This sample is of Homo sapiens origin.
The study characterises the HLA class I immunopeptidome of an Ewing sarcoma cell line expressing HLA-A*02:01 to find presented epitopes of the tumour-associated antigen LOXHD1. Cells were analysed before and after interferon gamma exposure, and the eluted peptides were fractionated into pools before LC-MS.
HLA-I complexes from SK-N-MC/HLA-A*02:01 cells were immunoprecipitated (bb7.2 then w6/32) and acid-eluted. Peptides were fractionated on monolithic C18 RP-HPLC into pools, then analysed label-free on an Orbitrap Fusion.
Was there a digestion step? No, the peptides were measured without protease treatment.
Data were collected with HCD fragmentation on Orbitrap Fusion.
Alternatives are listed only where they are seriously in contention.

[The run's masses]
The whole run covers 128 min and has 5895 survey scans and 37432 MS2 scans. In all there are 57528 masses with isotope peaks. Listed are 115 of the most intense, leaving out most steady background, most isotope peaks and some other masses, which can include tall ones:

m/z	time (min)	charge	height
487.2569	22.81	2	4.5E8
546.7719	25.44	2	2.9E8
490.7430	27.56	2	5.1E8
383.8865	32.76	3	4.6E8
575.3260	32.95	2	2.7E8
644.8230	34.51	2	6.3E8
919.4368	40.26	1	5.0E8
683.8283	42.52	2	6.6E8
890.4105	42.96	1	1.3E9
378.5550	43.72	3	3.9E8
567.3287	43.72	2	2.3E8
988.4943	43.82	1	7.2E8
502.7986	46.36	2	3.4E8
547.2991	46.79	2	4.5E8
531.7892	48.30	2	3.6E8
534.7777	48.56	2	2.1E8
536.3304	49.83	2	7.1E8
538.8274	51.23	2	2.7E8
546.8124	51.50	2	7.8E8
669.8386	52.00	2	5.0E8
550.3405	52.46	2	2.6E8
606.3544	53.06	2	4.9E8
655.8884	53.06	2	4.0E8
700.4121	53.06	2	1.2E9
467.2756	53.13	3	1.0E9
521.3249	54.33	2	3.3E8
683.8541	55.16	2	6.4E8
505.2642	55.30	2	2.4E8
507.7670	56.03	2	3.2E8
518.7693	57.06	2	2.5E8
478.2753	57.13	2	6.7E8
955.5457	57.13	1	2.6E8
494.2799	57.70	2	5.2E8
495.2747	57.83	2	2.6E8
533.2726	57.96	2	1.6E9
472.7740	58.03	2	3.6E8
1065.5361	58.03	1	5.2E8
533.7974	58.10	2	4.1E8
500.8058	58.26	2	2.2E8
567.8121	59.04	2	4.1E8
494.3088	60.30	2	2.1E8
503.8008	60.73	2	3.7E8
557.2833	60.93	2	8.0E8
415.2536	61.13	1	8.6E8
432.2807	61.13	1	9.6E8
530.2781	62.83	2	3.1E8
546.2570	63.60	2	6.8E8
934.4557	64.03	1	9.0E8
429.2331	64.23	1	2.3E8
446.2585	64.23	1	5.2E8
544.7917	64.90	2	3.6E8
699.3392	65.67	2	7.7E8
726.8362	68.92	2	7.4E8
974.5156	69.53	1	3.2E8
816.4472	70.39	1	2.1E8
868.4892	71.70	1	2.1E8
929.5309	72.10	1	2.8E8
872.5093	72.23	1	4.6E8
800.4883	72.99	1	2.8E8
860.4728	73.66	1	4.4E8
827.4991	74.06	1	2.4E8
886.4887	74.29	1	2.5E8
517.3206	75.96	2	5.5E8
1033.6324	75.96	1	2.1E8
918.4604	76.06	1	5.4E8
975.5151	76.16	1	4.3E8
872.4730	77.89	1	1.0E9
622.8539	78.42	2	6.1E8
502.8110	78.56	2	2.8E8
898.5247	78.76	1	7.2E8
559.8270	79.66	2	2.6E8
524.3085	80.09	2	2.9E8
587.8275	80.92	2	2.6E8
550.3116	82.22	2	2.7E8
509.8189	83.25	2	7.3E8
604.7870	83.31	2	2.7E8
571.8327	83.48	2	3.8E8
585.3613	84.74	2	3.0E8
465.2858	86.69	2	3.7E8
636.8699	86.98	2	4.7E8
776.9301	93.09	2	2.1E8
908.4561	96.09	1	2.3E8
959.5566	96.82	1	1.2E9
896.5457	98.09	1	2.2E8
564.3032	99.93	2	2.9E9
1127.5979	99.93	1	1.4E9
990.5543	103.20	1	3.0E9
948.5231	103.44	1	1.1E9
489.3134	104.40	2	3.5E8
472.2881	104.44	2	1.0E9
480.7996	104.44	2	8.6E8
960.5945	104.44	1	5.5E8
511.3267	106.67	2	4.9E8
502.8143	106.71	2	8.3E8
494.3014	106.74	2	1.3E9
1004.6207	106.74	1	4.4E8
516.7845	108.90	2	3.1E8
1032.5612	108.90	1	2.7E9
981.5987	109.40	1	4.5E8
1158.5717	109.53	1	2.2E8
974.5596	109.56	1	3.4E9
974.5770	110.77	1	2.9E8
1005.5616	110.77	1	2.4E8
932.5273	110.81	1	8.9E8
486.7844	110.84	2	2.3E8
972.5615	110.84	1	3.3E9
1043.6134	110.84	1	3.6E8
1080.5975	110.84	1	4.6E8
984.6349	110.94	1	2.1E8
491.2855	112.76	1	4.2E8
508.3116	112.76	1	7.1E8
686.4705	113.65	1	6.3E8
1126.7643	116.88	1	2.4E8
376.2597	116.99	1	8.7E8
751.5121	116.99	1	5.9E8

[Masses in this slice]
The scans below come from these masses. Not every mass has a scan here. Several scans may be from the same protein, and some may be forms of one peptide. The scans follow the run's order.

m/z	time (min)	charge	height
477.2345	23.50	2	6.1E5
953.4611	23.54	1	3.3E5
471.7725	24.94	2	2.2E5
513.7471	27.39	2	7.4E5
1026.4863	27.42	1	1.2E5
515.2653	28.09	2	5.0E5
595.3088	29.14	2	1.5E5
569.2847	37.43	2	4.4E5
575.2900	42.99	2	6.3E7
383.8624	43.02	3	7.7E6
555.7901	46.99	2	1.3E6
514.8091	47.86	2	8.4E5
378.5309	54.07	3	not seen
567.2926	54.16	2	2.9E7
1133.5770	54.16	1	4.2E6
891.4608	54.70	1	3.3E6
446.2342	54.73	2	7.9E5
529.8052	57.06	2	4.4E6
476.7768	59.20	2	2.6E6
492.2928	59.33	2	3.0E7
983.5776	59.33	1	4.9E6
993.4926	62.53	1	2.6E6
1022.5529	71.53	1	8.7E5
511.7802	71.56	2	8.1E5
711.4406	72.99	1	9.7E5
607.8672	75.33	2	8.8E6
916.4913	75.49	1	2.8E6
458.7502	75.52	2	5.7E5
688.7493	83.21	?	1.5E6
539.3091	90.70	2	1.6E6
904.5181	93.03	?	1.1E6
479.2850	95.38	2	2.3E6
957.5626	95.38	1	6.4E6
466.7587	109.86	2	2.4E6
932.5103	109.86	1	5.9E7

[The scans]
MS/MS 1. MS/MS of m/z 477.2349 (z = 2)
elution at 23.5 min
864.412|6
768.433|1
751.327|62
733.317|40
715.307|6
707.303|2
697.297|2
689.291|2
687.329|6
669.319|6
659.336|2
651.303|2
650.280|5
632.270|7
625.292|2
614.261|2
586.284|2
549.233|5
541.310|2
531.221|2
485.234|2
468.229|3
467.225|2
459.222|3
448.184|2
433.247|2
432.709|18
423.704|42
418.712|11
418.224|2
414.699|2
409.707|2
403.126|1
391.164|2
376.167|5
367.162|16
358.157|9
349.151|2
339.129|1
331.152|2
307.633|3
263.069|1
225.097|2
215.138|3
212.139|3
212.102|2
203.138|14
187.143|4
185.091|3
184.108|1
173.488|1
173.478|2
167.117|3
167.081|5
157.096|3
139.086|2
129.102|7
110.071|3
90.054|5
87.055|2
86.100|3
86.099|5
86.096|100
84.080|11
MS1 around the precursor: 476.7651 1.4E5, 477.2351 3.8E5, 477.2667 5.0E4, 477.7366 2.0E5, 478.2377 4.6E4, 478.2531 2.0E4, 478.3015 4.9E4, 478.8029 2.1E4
Potential peptides:
- KM(+15.99)DGTTTIA (near certain, 99%)
Fragment ions:
immonium K-NH3: 84.080
immonium L/I: 86.096
y1: 90.054
int(TI-CO): 187.143
y2: 203.138
b2-CH4SO: 212.139
int(TI): 215.138
int(M(+15.99)D): 263.069
b7-H2O(2+): 367.162
b7(2+): 376.167
b3: 391.164
b8-H2O(2+): 423.704
b8(2+): 432.709
b4: 448.184
p-H2O(2+): 468.229
b5-CH4SO: 485.234
b5-H2O: 531.221
b5: 549.233
b6-CH4SO: 586.284
b6-H2O: 632.270
b6: 650.280
b7-CH4SO: 687.329
b7-H2O: 733.317
b7: 751.327
b8: 864.412

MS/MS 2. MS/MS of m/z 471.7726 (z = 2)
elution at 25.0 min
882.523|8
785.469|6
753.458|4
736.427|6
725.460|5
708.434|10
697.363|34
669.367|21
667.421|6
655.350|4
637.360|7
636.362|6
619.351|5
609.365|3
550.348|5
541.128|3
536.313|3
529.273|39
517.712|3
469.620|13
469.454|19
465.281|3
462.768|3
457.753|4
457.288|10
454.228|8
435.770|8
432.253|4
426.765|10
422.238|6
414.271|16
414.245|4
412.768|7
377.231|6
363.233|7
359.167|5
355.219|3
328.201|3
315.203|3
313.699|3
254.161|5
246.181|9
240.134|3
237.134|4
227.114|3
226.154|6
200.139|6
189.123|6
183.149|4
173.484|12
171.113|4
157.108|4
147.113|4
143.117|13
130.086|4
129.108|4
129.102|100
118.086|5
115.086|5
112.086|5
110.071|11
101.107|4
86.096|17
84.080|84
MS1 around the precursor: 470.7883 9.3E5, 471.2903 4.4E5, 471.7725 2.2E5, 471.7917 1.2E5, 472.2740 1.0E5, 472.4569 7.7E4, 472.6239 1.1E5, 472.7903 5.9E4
Potential peptides:
- GLSRDPAKV (near certain, 98%)
Fragment ions:
immonium K-NH3: 84.080
immonium L/I: 86.096
immonium K: 101.107
immonium R-NH3: 112.086
y1: 118.086
a2: 143.117
b2: 171.113
b3-H2O: 240.134
y2: 246.181
int(SRD): 359.167
b4: 414.245
y4: 414.271
p-H2O(2+): 462.768
b5: 529.273
a7: 669.367
b7: 697.363

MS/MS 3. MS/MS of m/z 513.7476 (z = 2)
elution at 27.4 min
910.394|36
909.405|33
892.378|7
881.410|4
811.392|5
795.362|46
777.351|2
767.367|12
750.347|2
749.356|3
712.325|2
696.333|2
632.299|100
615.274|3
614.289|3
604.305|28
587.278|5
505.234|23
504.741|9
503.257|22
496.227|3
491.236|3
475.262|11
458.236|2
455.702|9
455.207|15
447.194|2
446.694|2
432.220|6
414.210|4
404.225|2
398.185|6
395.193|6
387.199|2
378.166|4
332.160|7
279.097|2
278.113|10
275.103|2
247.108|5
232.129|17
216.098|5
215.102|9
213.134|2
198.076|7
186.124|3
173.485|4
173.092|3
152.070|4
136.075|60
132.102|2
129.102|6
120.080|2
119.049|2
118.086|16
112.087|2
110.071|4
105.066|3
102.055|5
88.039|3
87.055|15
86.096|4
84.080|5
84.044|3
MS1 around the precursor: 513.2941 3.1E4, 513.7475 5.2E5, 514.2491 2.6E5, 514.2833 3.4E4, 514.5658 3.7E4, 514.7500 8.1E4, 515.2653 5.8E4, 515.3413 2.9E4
Potential peptides:
- RTSSAEYNV (near certain, 99%)
Fragment ions:
immonium E-H2O: 84.044
immonium N: 87.055
immonium E: 102.055
immonium R-NH3: 112.087
y1: 118.086
immonium Y: 136.075
y2-NH3: 215.102
y2: 232.129
int(YN): 278.113
y3-NH3: 378.166
y3: 395.193
b7(2+): 398.185
a4: 404.225
b4-H2O: 414.210
b4: 432.220
b8-NH3(2+): 446.694
b8-NH3(2+) isotope: 447.194
b8(2+): 455.207
a5: 475.262
b5: 503.257
p-H2O(2+): 504.741
p-NH3(2+): 505.234
a6: 604.305
b6-H2O: 614.289
b6-NH3: 615.274
b6: 632.299
a7: 767.367
b7-H2O: 777.351
b7: 795.362
a8: 881.410
b8-NH3: 892.378
b8: 909.405

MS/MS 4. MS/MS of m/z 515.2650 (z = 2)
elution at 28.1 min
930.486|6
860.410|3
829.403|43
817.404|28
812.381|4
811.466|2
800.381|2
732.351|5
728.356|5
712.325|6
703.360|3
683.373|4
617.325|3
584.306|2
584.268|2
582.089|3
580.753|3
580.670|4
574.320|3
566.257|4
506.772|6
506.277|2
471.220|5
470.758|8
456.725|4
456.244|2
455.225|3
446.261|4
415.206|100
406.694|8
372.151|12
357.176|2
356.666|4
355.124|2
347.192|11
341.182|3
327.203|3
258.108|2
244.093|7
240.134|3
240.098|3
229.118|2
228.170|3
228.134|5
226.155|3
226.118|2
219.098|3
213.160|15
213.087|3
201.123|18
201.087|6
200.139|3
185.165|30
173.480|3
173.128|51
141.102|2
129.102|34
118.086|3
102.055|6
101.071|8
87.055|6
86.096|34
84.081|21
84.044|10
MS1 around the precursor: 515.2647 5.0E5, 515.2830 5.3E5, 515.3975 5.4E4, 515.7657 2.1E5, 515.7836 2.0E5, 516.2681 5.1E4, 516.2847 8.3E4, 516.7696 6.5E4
Potential peptides:
- SLPDKNEQV (very likely, 85%)
Fragment ions:
immonium E-H2O: 84.044
immonium K-NH3: 84.081
immonium L/I: 86.096
immonium N: 87.055
immonium Q: 101.071
immonium E: 102.055
y1: 118.086
a2: 173.128
b2: 201.123
int(PD): 213.087
y2-H2O: 228.134
y2-NH3: 229.118
int(EQ-H2O): 240.098
int(NE): 244.093
int(EQ): 258.108
int(PDK): 341.182
y3-H2O: 357.176
int(NEQ): 372.151
y7-NH3(2+): 406.694
y7(2+): 415.206
int(PDKN): 455.225
b8(2+): 456.725
y4-H2O: 471.220
int(PDKNE): 584.268
y5: 617.325
int(PDKNEQ): 712.325
y6: 732.351
y7-NH3: 812.381
y7: 829.403

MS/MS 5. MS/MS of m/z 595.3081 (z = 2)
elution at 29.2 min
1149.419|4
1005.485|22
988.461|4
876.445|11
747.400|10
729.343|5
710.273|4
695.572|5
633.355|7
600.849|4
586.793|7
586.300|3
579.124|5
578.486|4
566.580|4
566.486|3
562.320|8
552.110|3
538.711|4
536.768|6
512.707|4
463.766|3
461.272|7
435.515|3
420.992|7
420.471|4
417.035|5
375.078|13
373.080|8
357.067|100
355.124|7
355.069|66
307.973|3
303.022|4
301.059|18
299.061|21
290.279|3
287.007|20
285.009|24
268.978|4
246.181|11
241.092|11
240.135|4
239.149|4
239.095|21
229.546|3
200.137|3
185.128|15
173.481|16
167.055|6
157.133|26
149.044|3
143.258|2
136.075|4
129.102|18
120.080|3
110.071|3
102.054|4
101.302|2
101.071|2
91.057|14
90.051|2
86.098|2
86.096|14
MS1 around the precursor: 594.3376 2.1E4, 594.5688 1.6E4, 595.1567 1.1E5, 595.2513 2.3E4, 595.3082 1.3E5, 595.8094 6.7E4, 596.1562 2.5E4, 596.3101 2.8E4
Potential peptides:
- ALEENATSQKV (near certain, 99%)
Fragment ions:
immonium L/I: 86.096
immonium Q: 101.071
immonium E: 102.054
a2: 157.133
b2: 185.128
y2: 246.181
y4: 461.272
b10(2+): 536.768
y5: 562.320
p-H2O(2+): 586.300
p-NH3(2+): 586.793
y6: 633.355
b7: 729.343
y7: 747.400
y8: 876.445
y9-NH3: 988.461
y9: 1005.485

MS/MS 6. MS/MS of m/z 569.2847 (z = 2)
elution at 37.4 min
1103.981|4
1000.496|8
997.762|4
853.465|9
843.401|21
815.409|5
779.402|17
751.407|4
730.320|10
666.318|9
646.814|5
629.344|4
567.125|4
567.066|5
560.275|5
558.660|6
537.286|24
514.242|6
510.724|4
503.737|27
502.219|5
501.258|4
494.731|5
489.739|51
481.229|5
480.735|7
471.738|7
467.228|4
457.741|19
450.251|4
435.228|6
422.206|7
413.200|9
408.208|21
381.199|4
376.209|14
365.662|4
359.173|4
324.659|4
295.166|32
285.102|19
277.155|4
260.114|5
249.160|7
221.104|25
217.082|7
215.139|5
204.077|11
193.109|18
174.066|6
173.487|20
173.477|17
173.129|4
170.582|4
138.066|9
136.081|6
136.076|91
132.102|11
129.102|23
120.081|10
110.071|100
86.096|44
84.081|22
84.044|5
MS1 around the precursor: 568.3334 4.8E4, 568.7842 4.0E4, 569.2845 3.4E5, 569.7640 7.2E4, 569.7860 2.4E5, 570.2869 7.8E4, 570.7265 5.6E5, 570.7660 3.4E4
Potential peptides:
- HM(+15.99)TKSELYL (near certain, 99%)
Fragment ions:
immonium E-H2O: 84.044
immonium K-NH3: 84.081
immonium L/I: 86.096
immonium H: 110.071
y1: 132.102
immonium Y: 136.076
int(SE): 217.082
b2-CH4SO: 221.104
y2-H2O: 277.155
b2: 285.102
y2: 295.166
b6(2+): 365.662
b7-H2O(2+): 413.200
b7(2+): 422.206
b8-H2O(2+): 494.731
b8(2+): 503.737
b4: 514.242
y4: 537.286
p-H2O(2+): 560.275
b6-CH4SO: 666.318
b6: 730.320
b7-CH4SO: 779.402
a7: 815.409
b7: 843.401
y7: 853.465
y8: 1000.496

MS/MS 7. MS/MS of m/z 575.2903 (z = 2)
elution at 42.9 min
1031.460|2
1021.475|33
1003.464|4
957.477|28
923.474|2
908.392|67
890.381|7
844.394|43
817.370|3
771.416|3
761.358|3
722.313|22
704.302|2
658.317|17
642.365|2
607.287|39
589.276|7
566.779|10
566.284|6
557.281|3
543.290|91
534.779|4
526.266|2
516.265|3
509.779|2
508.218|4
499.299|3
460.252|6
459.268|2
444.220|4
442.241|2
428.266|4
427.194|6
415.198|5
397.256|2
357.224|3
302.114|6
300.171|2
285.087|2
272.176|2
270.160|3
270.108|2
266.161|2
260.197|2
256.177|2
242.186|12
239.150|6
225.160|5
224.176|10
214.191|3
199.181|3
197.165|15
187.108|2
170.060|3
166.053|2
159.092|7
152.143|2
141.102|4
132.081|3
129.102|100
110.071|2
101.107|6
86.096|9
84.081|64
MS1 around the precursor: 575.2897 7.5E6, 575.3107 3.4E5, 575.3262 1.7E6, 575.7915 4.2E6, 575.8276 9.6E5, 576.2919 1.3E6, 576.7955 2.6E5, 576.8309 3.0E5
Potential peptides:
- KLWDVREGM(+15.99) (likely, 75%)
- KLWDVRDSM (long shot, 25%)
The fragments do not clearly separate these candidates.
Fragment ions, taking the likeliest candidate:
immonium K-NH3: 84.081
immonium L/I: 86.096
a1: 101.107
immonium W: 159.092
y1: 166.053
a2: 214.191
b2-H2O: 224.176
b2-NH3: 225.160
b2: 242.186
int(VR): 256.177
int(LW-CO): 272.176
int(LW): 300.171
int(WD): 302.114
int(LWD): 415.198
b3: 428.266
int(VREG): 442.241
y4-CH4SO: 444.220
y4: 508.218
b4-NH3: 526.266
b4: 543.290
int(WDVR): 557.281
p-H2O(2+): 566.284
p-NH3(2+): 566.779
y5-H2O: 589.276
y5: 607.287
b5: 642.365
y6-CH4SO: 658.317
y6-H2O: 704.302
y6: 722.313
y7-CH4SO: 844.394
y7-H2O: 890.381
y7: 908.392
y8-CH4SO: 957.477
y8-H2O: 1003.464
y8: 1021.475

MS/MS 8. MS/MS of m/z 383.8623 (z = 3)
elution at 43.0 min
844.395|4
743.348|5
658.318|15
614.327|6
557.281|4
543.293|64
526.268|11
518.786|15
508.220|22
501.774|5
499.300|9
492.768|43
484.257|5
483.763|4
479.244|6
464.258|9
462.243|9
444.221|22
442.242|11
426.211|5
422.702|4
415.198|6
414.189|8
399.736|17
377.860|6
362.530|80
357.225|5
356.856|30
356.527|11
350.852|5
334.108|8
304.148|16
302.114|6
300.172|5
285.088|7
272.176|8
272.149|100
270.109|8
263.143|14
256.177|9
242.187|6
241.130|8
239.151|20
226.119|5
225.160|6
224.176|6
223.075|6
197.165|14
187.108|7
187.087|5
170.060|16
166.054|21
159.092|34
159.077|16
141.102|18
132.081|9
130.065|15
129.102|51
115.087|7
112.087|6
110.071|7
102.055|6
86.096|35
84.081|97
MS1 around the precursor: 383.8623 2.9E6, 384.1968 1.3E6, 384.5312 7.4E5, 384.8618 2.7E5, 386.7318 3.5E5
Potential peptides:
- KLWDVREGM(+15.99) (near certain, 98%)
Fragment ions:
immonium K-NH3: 84.081
immonium L/I: 86.096
immonium E: 102.055
immonium R-NH3: 112.087
y2-CH4SO: 159.077
immonium W: 159.092
y1: 166.054
y2: 223.075
b2-H2O: 224.176
b2-NH3: 225.160
b2: 242.187
int(VR): 256.177
b4-H2O(2+): 263.143
b4(2+): 272.149
int(LW-CO): 272.176
int(LW): 300.172
int(WD): 302.114
y5(2+): 304.148
y3-H2O: 334.108
p-CH4SO(3+): 362.530
p-H2O(3+): 377.860
b6(2+): 399.736
int(LWD): 415.198
int(VREG): 442.242
y4-CH4SO: 444.221
b7(2+): 464.258
b8-H2O(2+): 483.763
b8-NH3(2+): 484.257
b8(2+): 492.768
y4: 508.220
b4-NH3: 526.268
b4: 543.293
int(WDVR): 557.281
y6-CH4SO: 658.318
y7-CH4SO: 844.395

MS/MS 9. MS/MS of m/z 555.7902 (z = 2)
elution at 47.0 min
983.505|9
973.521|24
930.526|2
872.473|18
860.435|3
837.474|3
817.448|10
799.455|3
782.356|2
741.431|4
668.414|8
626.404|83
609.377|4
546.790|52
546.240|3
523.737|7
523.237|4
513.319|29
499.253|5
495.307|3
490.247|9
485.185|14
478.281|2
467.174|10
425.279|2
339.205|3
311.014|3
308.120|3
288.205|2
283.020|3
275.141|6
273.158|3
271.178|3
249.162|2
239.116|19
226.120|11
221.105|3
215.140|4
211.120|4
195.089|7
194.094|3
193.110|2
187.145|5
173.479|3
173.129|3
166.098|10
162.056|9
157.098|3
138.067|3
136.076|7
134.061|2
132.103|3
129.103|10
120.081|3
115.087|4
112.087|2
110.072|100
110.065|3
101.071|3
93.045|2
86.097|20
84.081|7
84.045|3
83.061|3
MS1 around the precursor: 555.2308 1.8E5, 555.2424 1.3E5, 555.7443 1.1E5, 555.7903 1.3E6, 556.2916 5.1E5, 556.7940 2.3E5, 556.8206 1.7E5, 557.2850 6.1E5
Potential peptides:
- HTMDPQLRL (near certain, 99%)
Fragment ions:
immonium Q-NH3: 84.045
immonium L/I: 86.097
immonium Q: 101.071
immonium H: 110.072
immonium R-NH3: 112.087
y1: 132.103
a2: 211.120
b2-H2O: 221.105
int(PQ): 226.120
b2: 239.116
y2-NH3: 271.178
y2: 288.205
int(PQL): 339.205
b4-H2O: 467.174
b4: 485.185
b8(2+): 490.247
int(PQLR): 495.307
p-H2O(2+): 546.790
y5-NH3: 609.377
y5: 626.404
y6: 741.431
y7: 872.473
y8: 973.521

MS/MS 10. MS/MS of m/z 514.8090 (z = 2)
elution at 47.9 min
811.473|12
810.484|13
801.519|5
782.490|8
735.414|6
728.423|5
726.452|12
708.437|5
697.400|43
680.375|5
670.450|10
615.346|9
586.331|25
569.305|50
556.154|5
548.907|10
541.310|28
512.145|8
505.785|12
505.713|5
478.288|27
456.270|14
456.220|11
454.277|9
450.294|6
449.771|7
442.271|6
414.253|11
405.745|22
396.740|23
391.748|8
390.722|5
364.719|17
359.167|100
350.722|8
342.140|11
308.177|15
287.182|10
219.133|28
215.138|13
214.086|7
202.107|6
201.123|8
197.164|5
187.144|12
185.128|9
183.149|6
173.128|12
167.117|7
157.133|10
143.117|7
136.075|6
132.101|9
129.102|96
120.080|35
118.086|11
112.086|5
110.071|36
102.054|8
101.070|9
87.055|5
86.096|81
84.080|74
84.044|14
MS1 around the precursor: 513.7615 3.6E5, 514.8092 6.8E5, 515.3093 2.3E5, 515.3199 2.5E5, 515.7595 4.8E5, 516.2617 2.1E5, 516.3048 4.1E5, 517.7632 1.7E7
Potential peptides:
- RSDPLKLTV (near certain, 99%)
Fragment ions:
immonium K-NH3: 84.080
immonium L/I: 86.096
immonium R-NH3: 112.086
y1: 118.086
y2-H2O: 201.123
y2: 219.133
b3-NH3: 342.140
b3: 359.167
b7-H2O(2+): 396.740
b7(2+): 405.745
b4: 456.220
b8(2+): 456.270
a5: 541.310
b5: 569.305
y6: 670.450
b6-NH3: 680.375
b6: 697.400
a7: 782.490
b7: 810.484

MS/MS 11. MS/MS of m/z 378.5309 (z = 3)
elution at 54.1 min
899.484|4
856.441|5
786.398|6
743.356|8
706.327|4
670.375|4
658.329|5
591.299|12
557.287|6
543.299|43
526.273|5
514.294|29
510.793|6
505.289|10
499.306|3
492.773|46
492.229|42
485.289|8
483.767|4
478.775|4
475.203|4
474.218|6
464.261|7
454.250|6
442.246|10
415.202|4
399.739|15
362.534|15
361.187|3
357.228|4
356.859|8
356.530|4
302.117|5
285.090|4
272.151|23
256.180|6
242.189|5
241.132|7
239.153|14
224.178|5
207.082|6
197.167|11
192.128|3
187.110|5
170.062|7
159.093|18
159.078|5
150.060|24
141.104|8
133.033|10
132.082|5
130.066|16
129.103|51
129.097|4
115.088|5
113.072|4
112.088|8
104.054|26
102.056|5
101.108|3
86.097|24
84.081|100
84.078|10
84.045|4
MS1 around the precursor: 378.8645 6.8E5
Compared with scan 8, this peptide measures about 15.99 Da lighter. Shared peaks include that scan's b2, b4, b4(2+), b6(2+), b7(2+) and b8(2+). Moved by the same mass: scan 8's y1 to 150.060, y2 to 207.082, y4 to 492.229.
Potential peptides:
- KLWDVREGM (near certain, 99%)
Fragment ions:
immonium E-H2O: 84.045
immonium K-NH3: 84.081
immonium L/I: 86.097
a1: 101.108
immonium E: 102.056
immonium M: 104.054
immonium R-NH3: 112.088
y1: 150.060
immonium W: 159.093
y2: 207.082
b2-H2O: 224.178
b2: 242.189
int(VR): 256.180
b4(2+): 272.151
int(WD): 302.117
b6(2+): 399.739
int(LWD): 415.202
int(VREG): 442.246
b7(2+): 464.261
y4-H2O: 474.218
y4-NH3: 475.203
b8-H2O(2+): 483.767
y4: 492.229
b8(2+): 492.773
b4-NH3: 526.273
b4: 543.299
int(WDVR): 557.287
y5: 591.299
y6: 706.327

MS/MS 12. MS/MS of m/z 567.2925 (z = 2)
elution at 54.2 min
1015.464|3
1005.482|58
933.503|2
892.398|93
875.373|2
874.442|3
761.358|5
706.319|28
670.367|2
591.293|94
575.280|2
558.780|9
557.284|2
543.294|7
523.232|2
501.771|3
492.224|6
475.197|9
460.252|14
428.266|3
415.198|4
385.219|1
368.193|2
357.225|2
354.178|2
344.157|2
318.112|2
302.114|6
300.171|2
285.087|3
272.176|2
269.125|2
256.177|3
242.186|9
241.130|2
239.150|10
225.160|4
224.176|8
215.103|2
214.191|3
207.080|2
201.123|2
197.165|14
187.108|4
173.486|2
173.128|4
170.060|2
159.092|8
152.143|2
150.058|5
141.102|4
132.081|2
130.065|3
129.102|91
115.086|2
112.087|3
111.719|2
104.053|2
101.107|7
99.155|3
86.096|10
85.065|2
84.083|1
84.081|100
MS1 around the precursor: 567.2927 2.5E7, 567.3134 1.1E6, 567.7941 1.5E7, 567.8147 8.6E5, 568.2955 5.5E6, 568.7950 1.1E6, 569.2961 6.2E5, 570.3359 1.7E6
The same neutral mass as scan 11, at another charge and at about the same time. Recurring here: scan 11's b2, b4, y1, y2, y4, y5 and y6.
Potential peptides:
- KLWDVREGM (near certain, 99%)
Fragment ions:
immonium K-NH3: 84.081
immonium L/I: 86.096
a1: 101.107
immonium M: 104.053
immonium R-NH3: 112.087
y1: 150.058
immonium W: 159.092
int(DV-CO): 187.108
y2: 207.080
a2: 214.191
int(DV): 215.103
b2-H2O: 224.176
b2-NH3: 225.160
b2: 242.186
int(VR): 256.177
int(LW-CO): 272.176
int(LW): 300.171
int(WD): 302.114
y3-H2O: 318.112
int(VRE): 385.219
int(LWD): 415.198
b3: 428.266
y4-NH3: 475.197
y4: 492.224
b4: 543.294
int(WDVR): 557.284
p-NH3(2+): 558.780
y5: 591.293
y6: 706.319
y7-NH3: 875.373
y7: 892.398
y8: 1005.482

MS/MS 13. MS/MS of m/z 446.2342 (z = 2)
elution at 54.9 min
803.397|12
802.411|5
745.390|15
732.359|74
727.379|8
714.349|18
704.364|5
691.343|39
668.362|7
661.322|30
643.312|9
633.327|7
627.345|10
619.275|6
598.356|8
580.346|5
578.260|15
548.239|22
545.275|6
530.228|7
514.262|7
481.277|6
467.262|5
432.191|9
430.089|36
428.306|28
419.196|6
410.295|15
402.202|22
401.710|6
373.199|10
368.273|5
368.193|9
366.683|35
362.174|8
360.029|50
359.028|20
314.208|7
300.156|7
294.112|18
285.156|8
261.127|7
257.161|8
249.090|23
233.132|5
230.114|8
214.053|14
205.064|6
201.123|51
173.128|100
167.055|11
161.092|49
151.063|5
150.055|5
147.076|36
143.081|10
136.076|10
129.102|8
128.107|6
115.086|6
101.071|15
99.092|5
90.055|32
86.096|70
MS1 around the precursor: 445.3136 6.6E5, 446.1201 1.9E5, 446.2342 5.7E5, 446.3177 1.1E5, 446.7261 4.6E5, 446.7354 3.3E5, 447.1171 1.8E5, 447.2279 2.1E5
Potential peptides:
- TVIGGGLM(+15.99)GA (near certain, 99%)
Fragment ions:
immonium L/I: 86.096
y1: 90.055
y2: 147.076
a2: 173.128
b2: 201.123
y3-CH4SO: 230.114
int(IGGG): 285.156
y3: 294.112
b3: 314.208
b6-H2O: 467.262
y7-CH4SO: 514.262
y7: 578.260
b7-H2O: 580.346
b7: 598.356
y8-CH4SO: 627.345
y8: 691.343
b8-H2O: 727.379
b8: 745.390
b9: 802.411

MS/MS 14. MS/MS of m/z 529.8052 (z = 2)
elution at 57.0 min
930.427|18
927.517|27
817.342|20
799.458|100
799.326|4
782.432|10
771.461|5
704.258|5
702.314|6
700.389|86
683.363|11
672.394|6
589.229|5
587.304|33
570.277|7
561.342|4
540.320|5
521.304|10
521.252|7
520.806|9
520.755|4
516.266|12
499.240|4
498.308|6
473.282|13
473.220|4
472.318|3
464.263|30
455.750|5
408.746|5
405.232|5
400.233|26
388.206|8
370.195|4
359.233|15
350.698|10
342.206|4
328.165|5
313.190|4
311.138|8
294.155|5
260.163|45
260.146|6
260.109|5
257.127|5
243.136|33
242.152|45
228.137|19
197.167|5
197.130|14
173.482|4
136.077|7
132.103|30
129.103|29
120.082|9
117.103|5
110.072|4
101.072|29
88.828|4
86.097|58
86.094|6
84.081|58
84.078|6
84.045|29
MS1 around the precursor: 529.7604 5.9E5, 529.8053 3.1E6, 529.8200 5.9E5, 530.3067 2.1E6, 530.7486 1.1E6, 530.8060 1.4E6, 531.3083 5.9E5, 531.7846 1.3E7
Potential peptides:
- KMQQALVQL (near certain, 99%)
Fragment ions:
immonium Q-NH3: 84.045
immonium K-NH3: 84.081
immonium L/I: 86.097
immonium Q: 101.072
y1: 132.103
int(VQ): 228.137
y2-H2O: 242.152
y2-NH3: 243.136
int(QQ): 257.127
int(MQ): 260.109
b2: 260.146
y2: 260.163
b5(2+): 294.155
int(QAL): 313.190
int(QQA): 328.165
y3-NH3: 342.206
b6(2+): 350.698
y3: 359.233
b3-H2O: 370.195
b3: 388.206
b7(2+): 400.233
b8-NH3(2+): 455.750
b8(2+): 464.263
y4: 472.318
b4-NH3: 499.240
b4: 516.266
p-H2O(2+): 520.806
p-H2O(2+) isotope: 521.304
b5-NH3: 570.277
b5: 587.304
a6: 672.394
b6-NH3: 683.363
b6: 700.389
a7: 771.461
b7-NH3: 782.432
b7: 799.458
b8: 927.517

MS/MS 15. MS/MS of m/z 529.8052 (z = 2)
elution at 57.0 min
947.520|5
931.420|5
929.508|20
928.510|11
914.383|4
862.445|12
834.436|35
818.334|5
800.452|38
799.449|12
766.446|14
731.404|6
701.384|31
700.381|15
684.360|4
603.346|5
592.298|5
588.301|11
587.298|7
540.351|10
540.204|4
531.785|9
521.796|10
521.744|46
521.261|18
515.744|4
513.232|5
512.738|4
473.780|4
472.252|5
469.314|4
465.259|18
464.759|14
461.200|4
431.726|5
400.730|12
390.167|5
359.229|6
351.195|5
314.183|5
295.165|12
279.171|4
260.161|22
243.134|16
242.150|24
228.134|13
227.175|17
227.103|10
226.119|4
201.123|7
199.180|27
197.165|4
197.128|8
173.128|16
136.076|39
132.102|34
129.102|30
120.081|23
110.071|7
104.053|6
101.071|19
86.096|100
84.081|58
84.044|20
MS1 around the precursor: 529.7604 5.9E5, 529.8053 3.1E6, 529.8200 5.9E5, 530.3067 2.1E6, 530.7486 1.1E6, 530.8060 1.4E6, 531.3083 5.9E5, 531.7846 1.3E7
Same precursor as scan 14 and at about the same time. Shared peaks include scan 14's b5, b6, b7, y1, y2 and y3.
Potential peptides:
- KMQQALVQL (near certain, 99%)
Fragment ions:
immonium Q-NH3: 84.044
immonium K-NH3: 84.081
immonium L/I: 86.096
immonium Q: 101.071
immonium M: 104.053
y1: 132.102
y2-H2O: 242.150
y2-NH3: 243.134
y2: 260.161
y3: 359.229
b5: 587.298
b6: 700.381
b7: 799.449

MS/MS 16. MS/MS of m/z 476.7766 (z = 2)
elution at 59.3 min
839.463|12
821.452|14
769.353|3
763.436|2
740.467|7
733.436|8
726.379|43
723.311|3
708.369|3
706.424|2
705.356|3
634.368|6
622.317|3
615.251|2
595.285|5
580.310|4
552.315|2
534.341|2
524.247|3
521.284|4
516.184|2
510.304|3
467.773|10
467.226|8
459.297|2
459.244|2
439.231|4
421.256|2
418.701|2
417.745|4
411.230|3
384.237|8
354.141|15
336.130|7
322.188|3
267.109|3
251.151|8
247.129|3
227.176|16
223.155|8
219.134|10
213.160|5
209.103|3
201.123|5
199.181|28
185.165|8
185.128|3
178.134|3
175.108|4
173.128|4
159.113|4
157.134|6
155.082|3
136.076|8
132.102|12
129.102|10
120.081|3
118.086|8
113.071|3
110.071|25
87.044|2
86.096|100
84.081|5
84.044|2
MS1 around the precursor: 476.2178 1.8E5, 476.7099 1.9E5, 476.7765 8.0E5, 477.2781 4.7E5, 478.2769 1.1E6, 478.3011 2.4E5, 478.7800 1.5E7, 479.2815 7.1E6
Potential peptides:
- ILSEHIGAL (near certain, 99%)
Fragment ions:
immonium E-H2O: 84.044
immonium L/I: 86.096
immonium H: 110.071
y1: 132.102
int(LS-CO): 173.128
y2-H2O: 185.128
a2: 199.181
int(LS): 201.123
b2: 227.176
int(EH): 267.109
int(SEH-H2O): 336.130
int(SEH): 354.141
b8(2+): 411.230
int(LSEH): 467.226
p-H2O(2+): 467.773
y5: 510.304
a5: 552.315
b5: 580.310
y7-H2O: 708.369
y7: 726.379
b8: 821.452
y8: 839.463
Probably co-isolated: HLAQALVTV (2+), giving y1 118.086, y2 219.134, b2 251.151, b3 322.188, b5 521.284, b6 634.368, b7 733.436

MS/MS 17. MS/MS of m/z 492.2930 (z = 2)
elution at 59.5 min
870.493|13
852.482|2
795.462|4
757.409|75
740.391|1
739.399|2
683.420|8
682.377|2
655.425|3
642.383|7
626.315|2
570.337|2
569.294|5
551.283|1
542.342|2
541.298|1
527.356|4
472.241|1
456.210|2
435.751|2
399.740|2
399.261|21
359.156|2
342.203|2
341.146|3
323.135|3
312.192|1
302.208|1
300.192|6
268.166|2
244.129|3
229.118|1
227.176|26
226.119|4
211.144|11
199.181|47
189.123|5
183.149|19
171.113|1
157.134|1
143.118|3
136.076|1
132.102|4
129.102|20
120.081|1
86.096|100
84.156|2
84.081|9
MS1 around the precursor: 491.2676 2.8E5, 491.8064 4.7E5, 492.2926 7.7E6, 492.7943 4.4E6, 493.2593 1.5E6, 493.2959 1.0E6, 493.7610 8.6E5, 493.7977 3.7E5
Potential peptides:
- IIDDKPIGL (near certain, 99%)
Fragment ions:
immonium K-NH3: 84.081
immonium L/I: 86.096
y1: 132.102
y2-H2O: 171.113
int(PI-CO): 183.149
y2: 189.123
a2: 199.181
int(PI): 211.144
b2: 227.176
int(ID): 229.118
int(DK): 244.129
int(PIG): 268.166
y3: 302.208
b3: 342.203
int(DDK): 359.156
y4: 399.261
y8(2+): 435.751
int(DDKP): 456.210
int(IDDK): 472.241
y5: 527.356
y6: 642.383
b6: 682.377
y7-H2O: 739.399
y7: 757.409
b7: 795.462
b8: 852.482
y8: 870.493

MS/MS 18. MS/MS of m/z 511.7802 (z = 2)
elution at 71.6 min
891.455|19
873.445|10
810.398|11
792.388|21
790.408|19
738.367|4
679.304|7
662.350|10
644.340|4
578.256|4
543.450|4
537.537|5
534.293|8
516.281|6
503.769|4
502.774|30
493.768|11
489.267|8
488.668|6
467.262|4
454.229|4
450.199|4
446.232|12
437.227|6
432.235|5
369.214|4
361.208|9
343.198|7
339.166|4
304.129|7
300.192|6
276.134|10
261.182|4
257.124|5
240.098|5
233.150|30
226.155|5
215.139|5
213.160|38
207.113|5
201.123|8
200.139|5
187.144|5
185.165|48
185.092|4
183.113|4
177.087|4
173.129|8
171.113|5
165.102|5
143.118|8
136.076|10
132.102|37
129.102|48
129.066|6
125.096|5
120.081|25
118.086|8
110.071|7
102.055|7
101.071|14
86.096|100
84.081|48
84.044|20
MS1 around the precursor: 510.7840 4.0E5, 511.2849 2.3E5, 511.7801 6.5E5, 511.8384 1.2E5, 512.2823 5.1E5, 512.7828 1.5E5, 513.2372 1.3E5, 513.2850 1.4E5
Potential peptides:
- VLSSFQQTL (near certain, 99%)
Fragment ions:
immonium Q-NH3: 84.044
immonium L/I: 86.096
immonium Q: 101.071
immonium F: 120.081
y1: 132.102
int(LS-CO): 173.129
int(LS-H2O): 183.113
a2: 185.165
int(LS): 201.123
b2: 213.160
y2-H2O: 215.139
y2: 233.150
int(QQ): 257.124
int(FQ): 276.134
b3: 300.192
y3-H2O: 343.198
y3: 361.208
b4-H2O: 369.214
int(SSFQ): 450.199
y4: 489.267
p-H2O(2+): 502.774
b5-H2O: 516.281
b5: 534.293
b6-H2O: 644.340
b6: 662.350
b7: 790.408
y7-H2O: 792.388
y7: 810.398
b8-H2O: 873.445
b8: 891.455

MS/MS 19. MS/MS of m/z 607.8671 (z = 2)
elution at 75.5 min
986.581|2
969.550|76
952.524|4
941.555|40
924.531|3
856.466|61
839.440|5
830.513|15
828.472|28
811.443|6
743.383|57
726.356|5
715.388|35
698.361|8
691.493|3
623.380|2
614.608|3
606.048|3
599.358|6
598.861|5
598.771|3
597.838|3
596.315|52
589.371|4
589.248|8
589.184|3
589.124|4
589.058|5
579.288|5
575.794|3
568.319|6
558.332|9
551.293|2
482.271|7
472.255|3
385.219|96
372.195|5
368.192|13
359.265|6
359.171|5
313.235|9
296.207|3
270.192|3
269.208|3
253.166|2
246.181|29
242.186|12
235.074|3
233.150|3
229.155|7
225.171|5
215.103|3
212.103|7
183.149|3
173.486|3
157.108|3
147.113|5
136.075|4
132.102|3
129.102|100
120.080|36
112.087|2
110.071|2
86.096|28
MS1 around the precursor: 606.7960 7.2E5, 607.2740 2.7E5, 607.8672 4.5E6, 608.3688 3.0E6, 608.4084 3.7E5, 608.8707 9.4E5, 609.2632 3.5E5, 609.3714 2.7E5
Potential peptides:
- RLDPNFLLKV (near certain, 99%)
Fragment ions:
immonium L/I: 86.096
immonium R-NH3: 112.087
immonium F: 120.080
int(PN): 212.103
y2-NH3: 229.155
int(LK): 242.186
y2: 246.181
b2-NH3: 253.166
b2: 270.192
int(PNF): 359.171
y3: 359.265
b3-NH3: 368.192
b6(2+): 372.195
b3: 385.219
int(PNFL): 472.255
b4: 482.271
a5: 568.319
b5-NH3: 579.288
b5: 596.315
p-H2O(2+): 598.861
p-NH3(2+): 599.358
a6: 715.388
b6-NH3: 726.356
b6: 743.383
a7: 828.472
y7: 830.513
b7-NH3: 839.440
b7: 856.466
a8: 941.555
b8-NH3: 952.524
b8: 969.550

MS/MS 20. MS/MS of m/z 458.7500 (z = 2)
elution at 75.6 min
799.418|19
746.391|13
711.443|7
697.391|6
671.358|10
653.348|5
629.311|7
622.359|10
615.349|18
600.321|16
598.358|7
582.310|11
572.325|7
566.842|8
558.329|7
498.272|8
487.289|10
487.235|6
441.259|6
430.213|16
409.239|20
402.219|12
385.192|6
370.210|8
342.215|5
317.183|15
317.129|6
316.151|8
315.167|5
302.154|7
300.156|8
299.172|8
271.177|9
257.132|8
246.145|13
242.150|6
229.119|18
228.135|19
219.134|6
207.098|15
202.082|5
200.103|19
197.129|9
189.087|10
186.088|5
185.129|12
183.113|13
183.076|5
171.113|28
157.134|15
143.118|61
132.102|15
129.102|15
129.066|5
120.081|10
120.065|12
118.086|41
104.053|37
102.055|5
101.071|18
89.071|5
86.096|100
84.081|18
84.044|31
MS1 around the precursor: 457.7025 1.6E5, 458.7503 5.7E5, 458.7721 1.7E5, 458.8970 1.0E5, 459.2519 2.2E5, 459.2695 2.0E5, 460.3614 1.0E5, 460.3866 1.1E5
Potential peptides:
- GLMGAGIAQV (near certain, 99%)
Fragment ions:
immonium Q-NH3: 84.044
immonium L/I: 86.096
immonium Q: 101.071
immonium M: 104.053
y1: 118.086
int(GA): 129.066
a2: 143.118
int(IA-CO): 157.134
b2: 171.113
int(IA): 185.129
int(GAG): 186.088
int(AQ): 200.103
y2-H2O: 228.135
y2-NH3: 229.119
int(AGI): 242.150
y2: 246.145
y3-H2O: 299.172
y3-NH3: 300.156
b3: 302.154
int(MGAG): 317.129
y3: 317.183
int(GIAQ): 370.210
a5: 402.219
b5: 430.213
b6: 487.235
y5: 487.289
y6: 558.329
a7: 572.325
b7-H2O: 582.310
b7: 600.321
y7: 615.349
b8-H2O: 653.348
b8: 671.358
y8: 746.391
b9: 799.418

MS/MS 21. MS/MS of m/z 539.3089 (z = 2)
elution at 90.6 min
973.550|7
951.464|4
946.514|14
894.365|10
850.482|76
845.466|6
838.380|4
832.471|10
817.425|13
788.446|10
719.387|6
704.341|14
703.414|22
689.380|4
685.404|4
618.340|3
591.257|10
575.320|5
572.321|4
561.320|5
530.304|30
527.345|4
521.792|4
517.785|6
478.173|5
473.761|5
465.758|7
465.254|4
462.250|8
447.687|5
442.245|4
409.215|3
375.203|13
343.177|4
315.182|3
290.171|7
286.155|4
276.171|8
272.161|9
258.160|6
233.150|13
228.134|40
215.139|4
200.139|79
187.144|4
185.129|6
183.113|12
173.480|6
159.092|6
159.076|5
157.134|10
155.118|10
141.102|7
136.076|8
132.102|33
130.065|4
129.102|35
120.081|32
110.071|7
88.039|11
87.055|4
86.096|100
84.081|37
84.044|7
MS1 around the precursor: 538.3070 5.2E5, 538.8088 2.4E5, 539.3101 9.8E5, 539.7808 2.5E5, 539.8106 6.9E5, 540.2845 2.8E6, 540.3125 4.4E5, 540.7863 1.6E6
Potential peptides:
- NLFKWVGTI (near certain, 99%)
Fragment ions:
immonium K-NH3: 84.081
immonium L/I: 86.096
a1: 87.055
immonium F: 120.081
y1: 132.102
int(GT): 159.076
immonium W: 159.092
a2: 200.139
y2-H2O: 215.139
b2: 228.134
y2: 233.150
int(WV-CO): 258.160
y3-H2O: 272.161
int(FK): 276.171
int(WV): 286.155
y3: 290.171
int(KW): 315.182
int(WVG): 343.177
b3: 375.203
int(FKW): 462.250
b8(2+): 473.761
p-H2O(2+): 530.304
int(FKWV): 561.320
y5: 575.320
y6-H2O: 685.404
b5: 689.380
y6: 703.414
b6: 788.446
y7-H2O: 832.471
b7: 845.466
y7: 850.482
b8: 946.514

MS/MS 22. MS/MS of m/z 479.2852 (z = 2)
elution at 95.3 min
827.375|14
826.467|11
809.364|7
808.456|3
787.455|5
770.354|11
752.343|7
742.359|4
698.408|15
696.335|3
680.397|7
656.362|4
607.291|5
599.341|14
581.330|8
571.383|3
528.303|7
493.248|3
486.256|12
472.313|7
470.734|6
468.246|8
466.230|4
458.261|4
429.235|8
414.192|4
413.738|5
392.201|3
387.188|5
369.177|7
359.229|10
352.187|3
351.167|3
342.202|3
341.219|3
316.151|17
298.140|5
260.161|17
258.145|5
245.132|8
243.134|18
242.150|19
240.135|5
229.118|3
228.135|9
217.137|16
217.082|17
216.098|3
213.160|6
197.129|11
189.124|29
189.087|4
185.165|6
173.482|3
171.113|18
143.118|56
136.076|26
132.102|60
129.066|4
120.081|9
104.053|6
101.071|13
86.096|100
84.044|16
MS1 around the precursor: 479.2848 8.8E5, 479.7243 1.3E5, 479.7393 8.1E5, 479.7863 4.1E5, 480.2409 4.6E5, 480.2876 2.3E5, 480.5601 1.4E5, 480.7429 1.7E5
Potential peptides:
- LGSEVLNLL (very likely, 95%)
Fragment ions:
immonium E-H2O: 84.044
immonium L/I: 86.096
y1: 132.102
a2: 143.118
b2: 171.113
int(VL-CO): 185.165
int(SE-CO): 189.087
int(VL): 213.160
int(SE): 217.082
int(LN): 228.135
int(EV): 229.118
b3-H2O: 240.135
b3: 258.145
int(SEV-H2O): 298.140
int(SEV): 316.151
y3-H2O: 341.219
y3-NH3: 342.202
y3: 359.229
b4-H2O: 369.177
b4: 387.188
int(SEVL): 429.235
a5: 458.261
b5-H2O: 468.246
y4: 472.313
b5: 486.256
y5: 571.383
b6-H2O: 581.330
b6: 599.341
y7: 787.455
b8-H2O: 808.456
b8: 826.467

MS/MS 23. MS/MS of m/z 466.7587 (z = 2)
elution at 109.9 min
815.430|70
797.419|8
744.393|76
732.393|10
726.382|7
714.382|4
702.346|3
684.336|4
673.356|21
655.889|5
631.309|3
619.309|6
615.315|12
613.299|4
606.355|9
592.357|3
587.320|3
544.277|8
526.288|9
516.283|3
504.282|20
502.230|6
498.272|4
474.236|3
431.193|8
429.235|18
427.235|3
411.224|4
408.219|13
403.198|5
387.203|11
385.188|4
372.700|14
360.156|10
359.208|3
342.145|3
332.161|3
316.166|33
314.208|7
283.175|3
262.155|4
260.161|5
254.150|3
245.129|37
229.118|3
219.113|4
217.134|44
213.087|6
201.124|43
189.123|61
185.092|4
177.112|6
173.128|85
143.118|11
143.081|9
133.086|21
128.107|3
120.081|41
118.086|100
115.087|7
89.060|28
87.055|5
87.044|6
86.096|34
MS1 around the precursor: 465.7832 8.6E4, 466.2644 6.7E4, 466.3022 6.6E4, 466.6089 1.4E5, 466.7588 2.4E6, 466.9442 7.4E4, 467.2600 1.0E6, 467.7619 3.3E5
Potential peptides:
- SLLDPFAAV (near certain, 99%)
Fragment ions:
immonium L/I: 86.096
int(AA-CO): 115.087
y1: 118.086
immonium F: 120.081
int(AA): 143.081
a2: 173.128
int(DP-CO): 185.092
y2: 189.123
b2: 201.124
int(DP): 213.087
int(PF-CO): 217.134
int(FA): 219.113
int(LD): 229.118
int(PF): 245.129
y3: 260.161
b3: 314.208
int(PFA): 316.166
int(DPF): 360.156
int(PFAA): 387.203
b4-H2O: 411.224
b4: 429.235
int(DPFA): 431.193
y5: 504.282
b5: 526.288
y6: 619.309
b6: 673.356
y7-H2O: 714.382
b7-H2O: 726.382
y7: 732.393
b7: 744.393
b8-H2O: 797.419
b8: 815.430

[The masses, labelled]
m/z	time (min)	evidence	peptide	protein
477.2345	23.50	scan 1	KM(+15.99)DGTTTIA	ERCC6
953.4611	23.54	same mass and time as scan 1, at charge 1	KM(+15.99)DGTTTIA	ERCC6
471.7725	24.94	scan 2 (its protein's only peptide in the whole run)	GLSRDPAKV	SLC9A1 (rests on one peptide)
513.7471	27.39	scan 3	RTSSAEYNV	FASN
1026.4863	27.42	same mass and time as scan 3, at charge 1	RTSSAEYNV	FASN
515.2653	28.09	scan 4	SLPDKNEQV	ERCC6
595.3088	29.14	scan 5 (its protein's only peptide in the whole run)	ALEENATSQKV	ARHGEF40 (rests on one peptide)
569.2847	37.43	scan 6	HM(+15.99)TKSELYL	CHPT1
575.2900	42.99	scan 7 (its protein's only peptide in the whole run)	KLWDVREGM(+15.99) (uncertain)	GNB1, if the peptide is right (rests on one peptide)
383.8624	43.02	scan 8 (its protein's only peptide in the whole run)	KLWDVREGM(+15.99)	GNB1 (rests on one peptide)
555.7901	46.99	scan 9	HTMDPQLRL	FASN
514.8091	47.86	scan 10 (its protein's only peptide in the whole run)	RSDPLKLTV	CEACAM21 (rests on one peptide)
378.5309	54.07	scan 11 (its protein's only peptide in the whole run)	KLWDVREGM	GNB1 (rests on one peptide)
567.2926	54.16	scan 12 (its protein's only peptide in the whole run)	KLWDVREGM	GNB1 (rests on one peptide)
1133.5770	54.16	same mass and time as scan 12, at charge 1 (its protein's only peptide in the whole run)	KLWDVREGM	GNB1 (rests on one peptide)
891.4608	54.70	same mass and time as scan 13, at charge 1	TVIGGGLM(+15.99)GA	HADH
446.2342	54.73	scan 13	TVIGGGLM(+15.99)GA	HADH
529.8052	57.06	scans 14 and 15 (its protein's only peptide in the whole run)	KMQQALVQL	AMOT (rests on one peptide)
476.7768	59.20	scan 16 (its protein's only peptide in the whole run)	ILSEHIGAL	BTBD9 (rests on one peptide)
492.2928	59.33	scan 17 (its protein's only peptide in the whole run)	IIDDKPIGL	CYP7B1 (rests on one peptide)
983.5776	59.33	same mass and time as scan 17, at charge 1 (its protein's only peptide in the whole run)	IIDDKPIGL	CYP7B1 (rests on one peptide)
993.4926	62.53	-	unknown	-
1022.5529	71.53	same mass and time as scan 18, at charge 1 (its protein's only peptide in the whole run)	VLSSFQQTL	SCYL3 (rests on one peptide)
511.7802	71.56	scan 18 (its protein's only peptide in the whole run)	VLSSFQQTL	SCYL3 (rests on one peptide)
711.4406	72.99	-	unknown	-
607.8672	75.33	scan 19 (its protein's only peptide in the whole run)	RLDPNFLLKV	FANCD2 (rests on one peptide)
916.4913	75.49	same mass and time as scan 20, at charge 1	GLMGAGIAQV	HADH (or a close relative)
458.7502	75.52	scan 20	GLMGAGIAQV	HADH (or a close relative)
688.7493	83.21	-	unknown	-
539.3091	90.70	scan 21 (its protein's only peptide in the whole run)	NLFKWVGTI	UBE2C (rests on one peptide)
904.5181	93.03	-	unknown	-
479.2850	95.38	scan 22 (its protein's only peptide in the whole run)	LGSEVLNLL	SLFN5 (rests on one peptide)
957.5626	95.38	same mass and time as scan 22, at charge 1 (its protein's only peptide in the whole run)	LGSEVLNLL	SLFN5 (rests on one peptide)
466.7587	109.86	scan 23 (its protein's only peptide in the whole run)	SLLDPFAAV	DNAAF5 (rests on one peptide)
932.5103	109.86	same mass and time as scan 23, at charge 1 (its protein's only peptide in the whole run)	SLLDPFAAV	DNAAF5 (rests on one peptide)

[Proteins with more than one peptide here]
- Scans 1 and 4: 2 peptides of DNA excision repair protein ERCC-6 (ERCC6, Q03468). These scans cover residues 755-763 and 884-892 of its 1493 residues.
- Scans 3 and 9: 2 peptides of Fatty acid synthase (FASN, P49327). These scans cover residues 73-81 and 728-736 of its 2511 residues.
- Scans 13 and 20: 2 peptides of Hydroxyacyl-coenzyme A dehydrogenase, mitochondrial (HADH, Q16836). These scans cover residues 31-45 of its 314 residues. 1 of the peptides could also come from a close relative.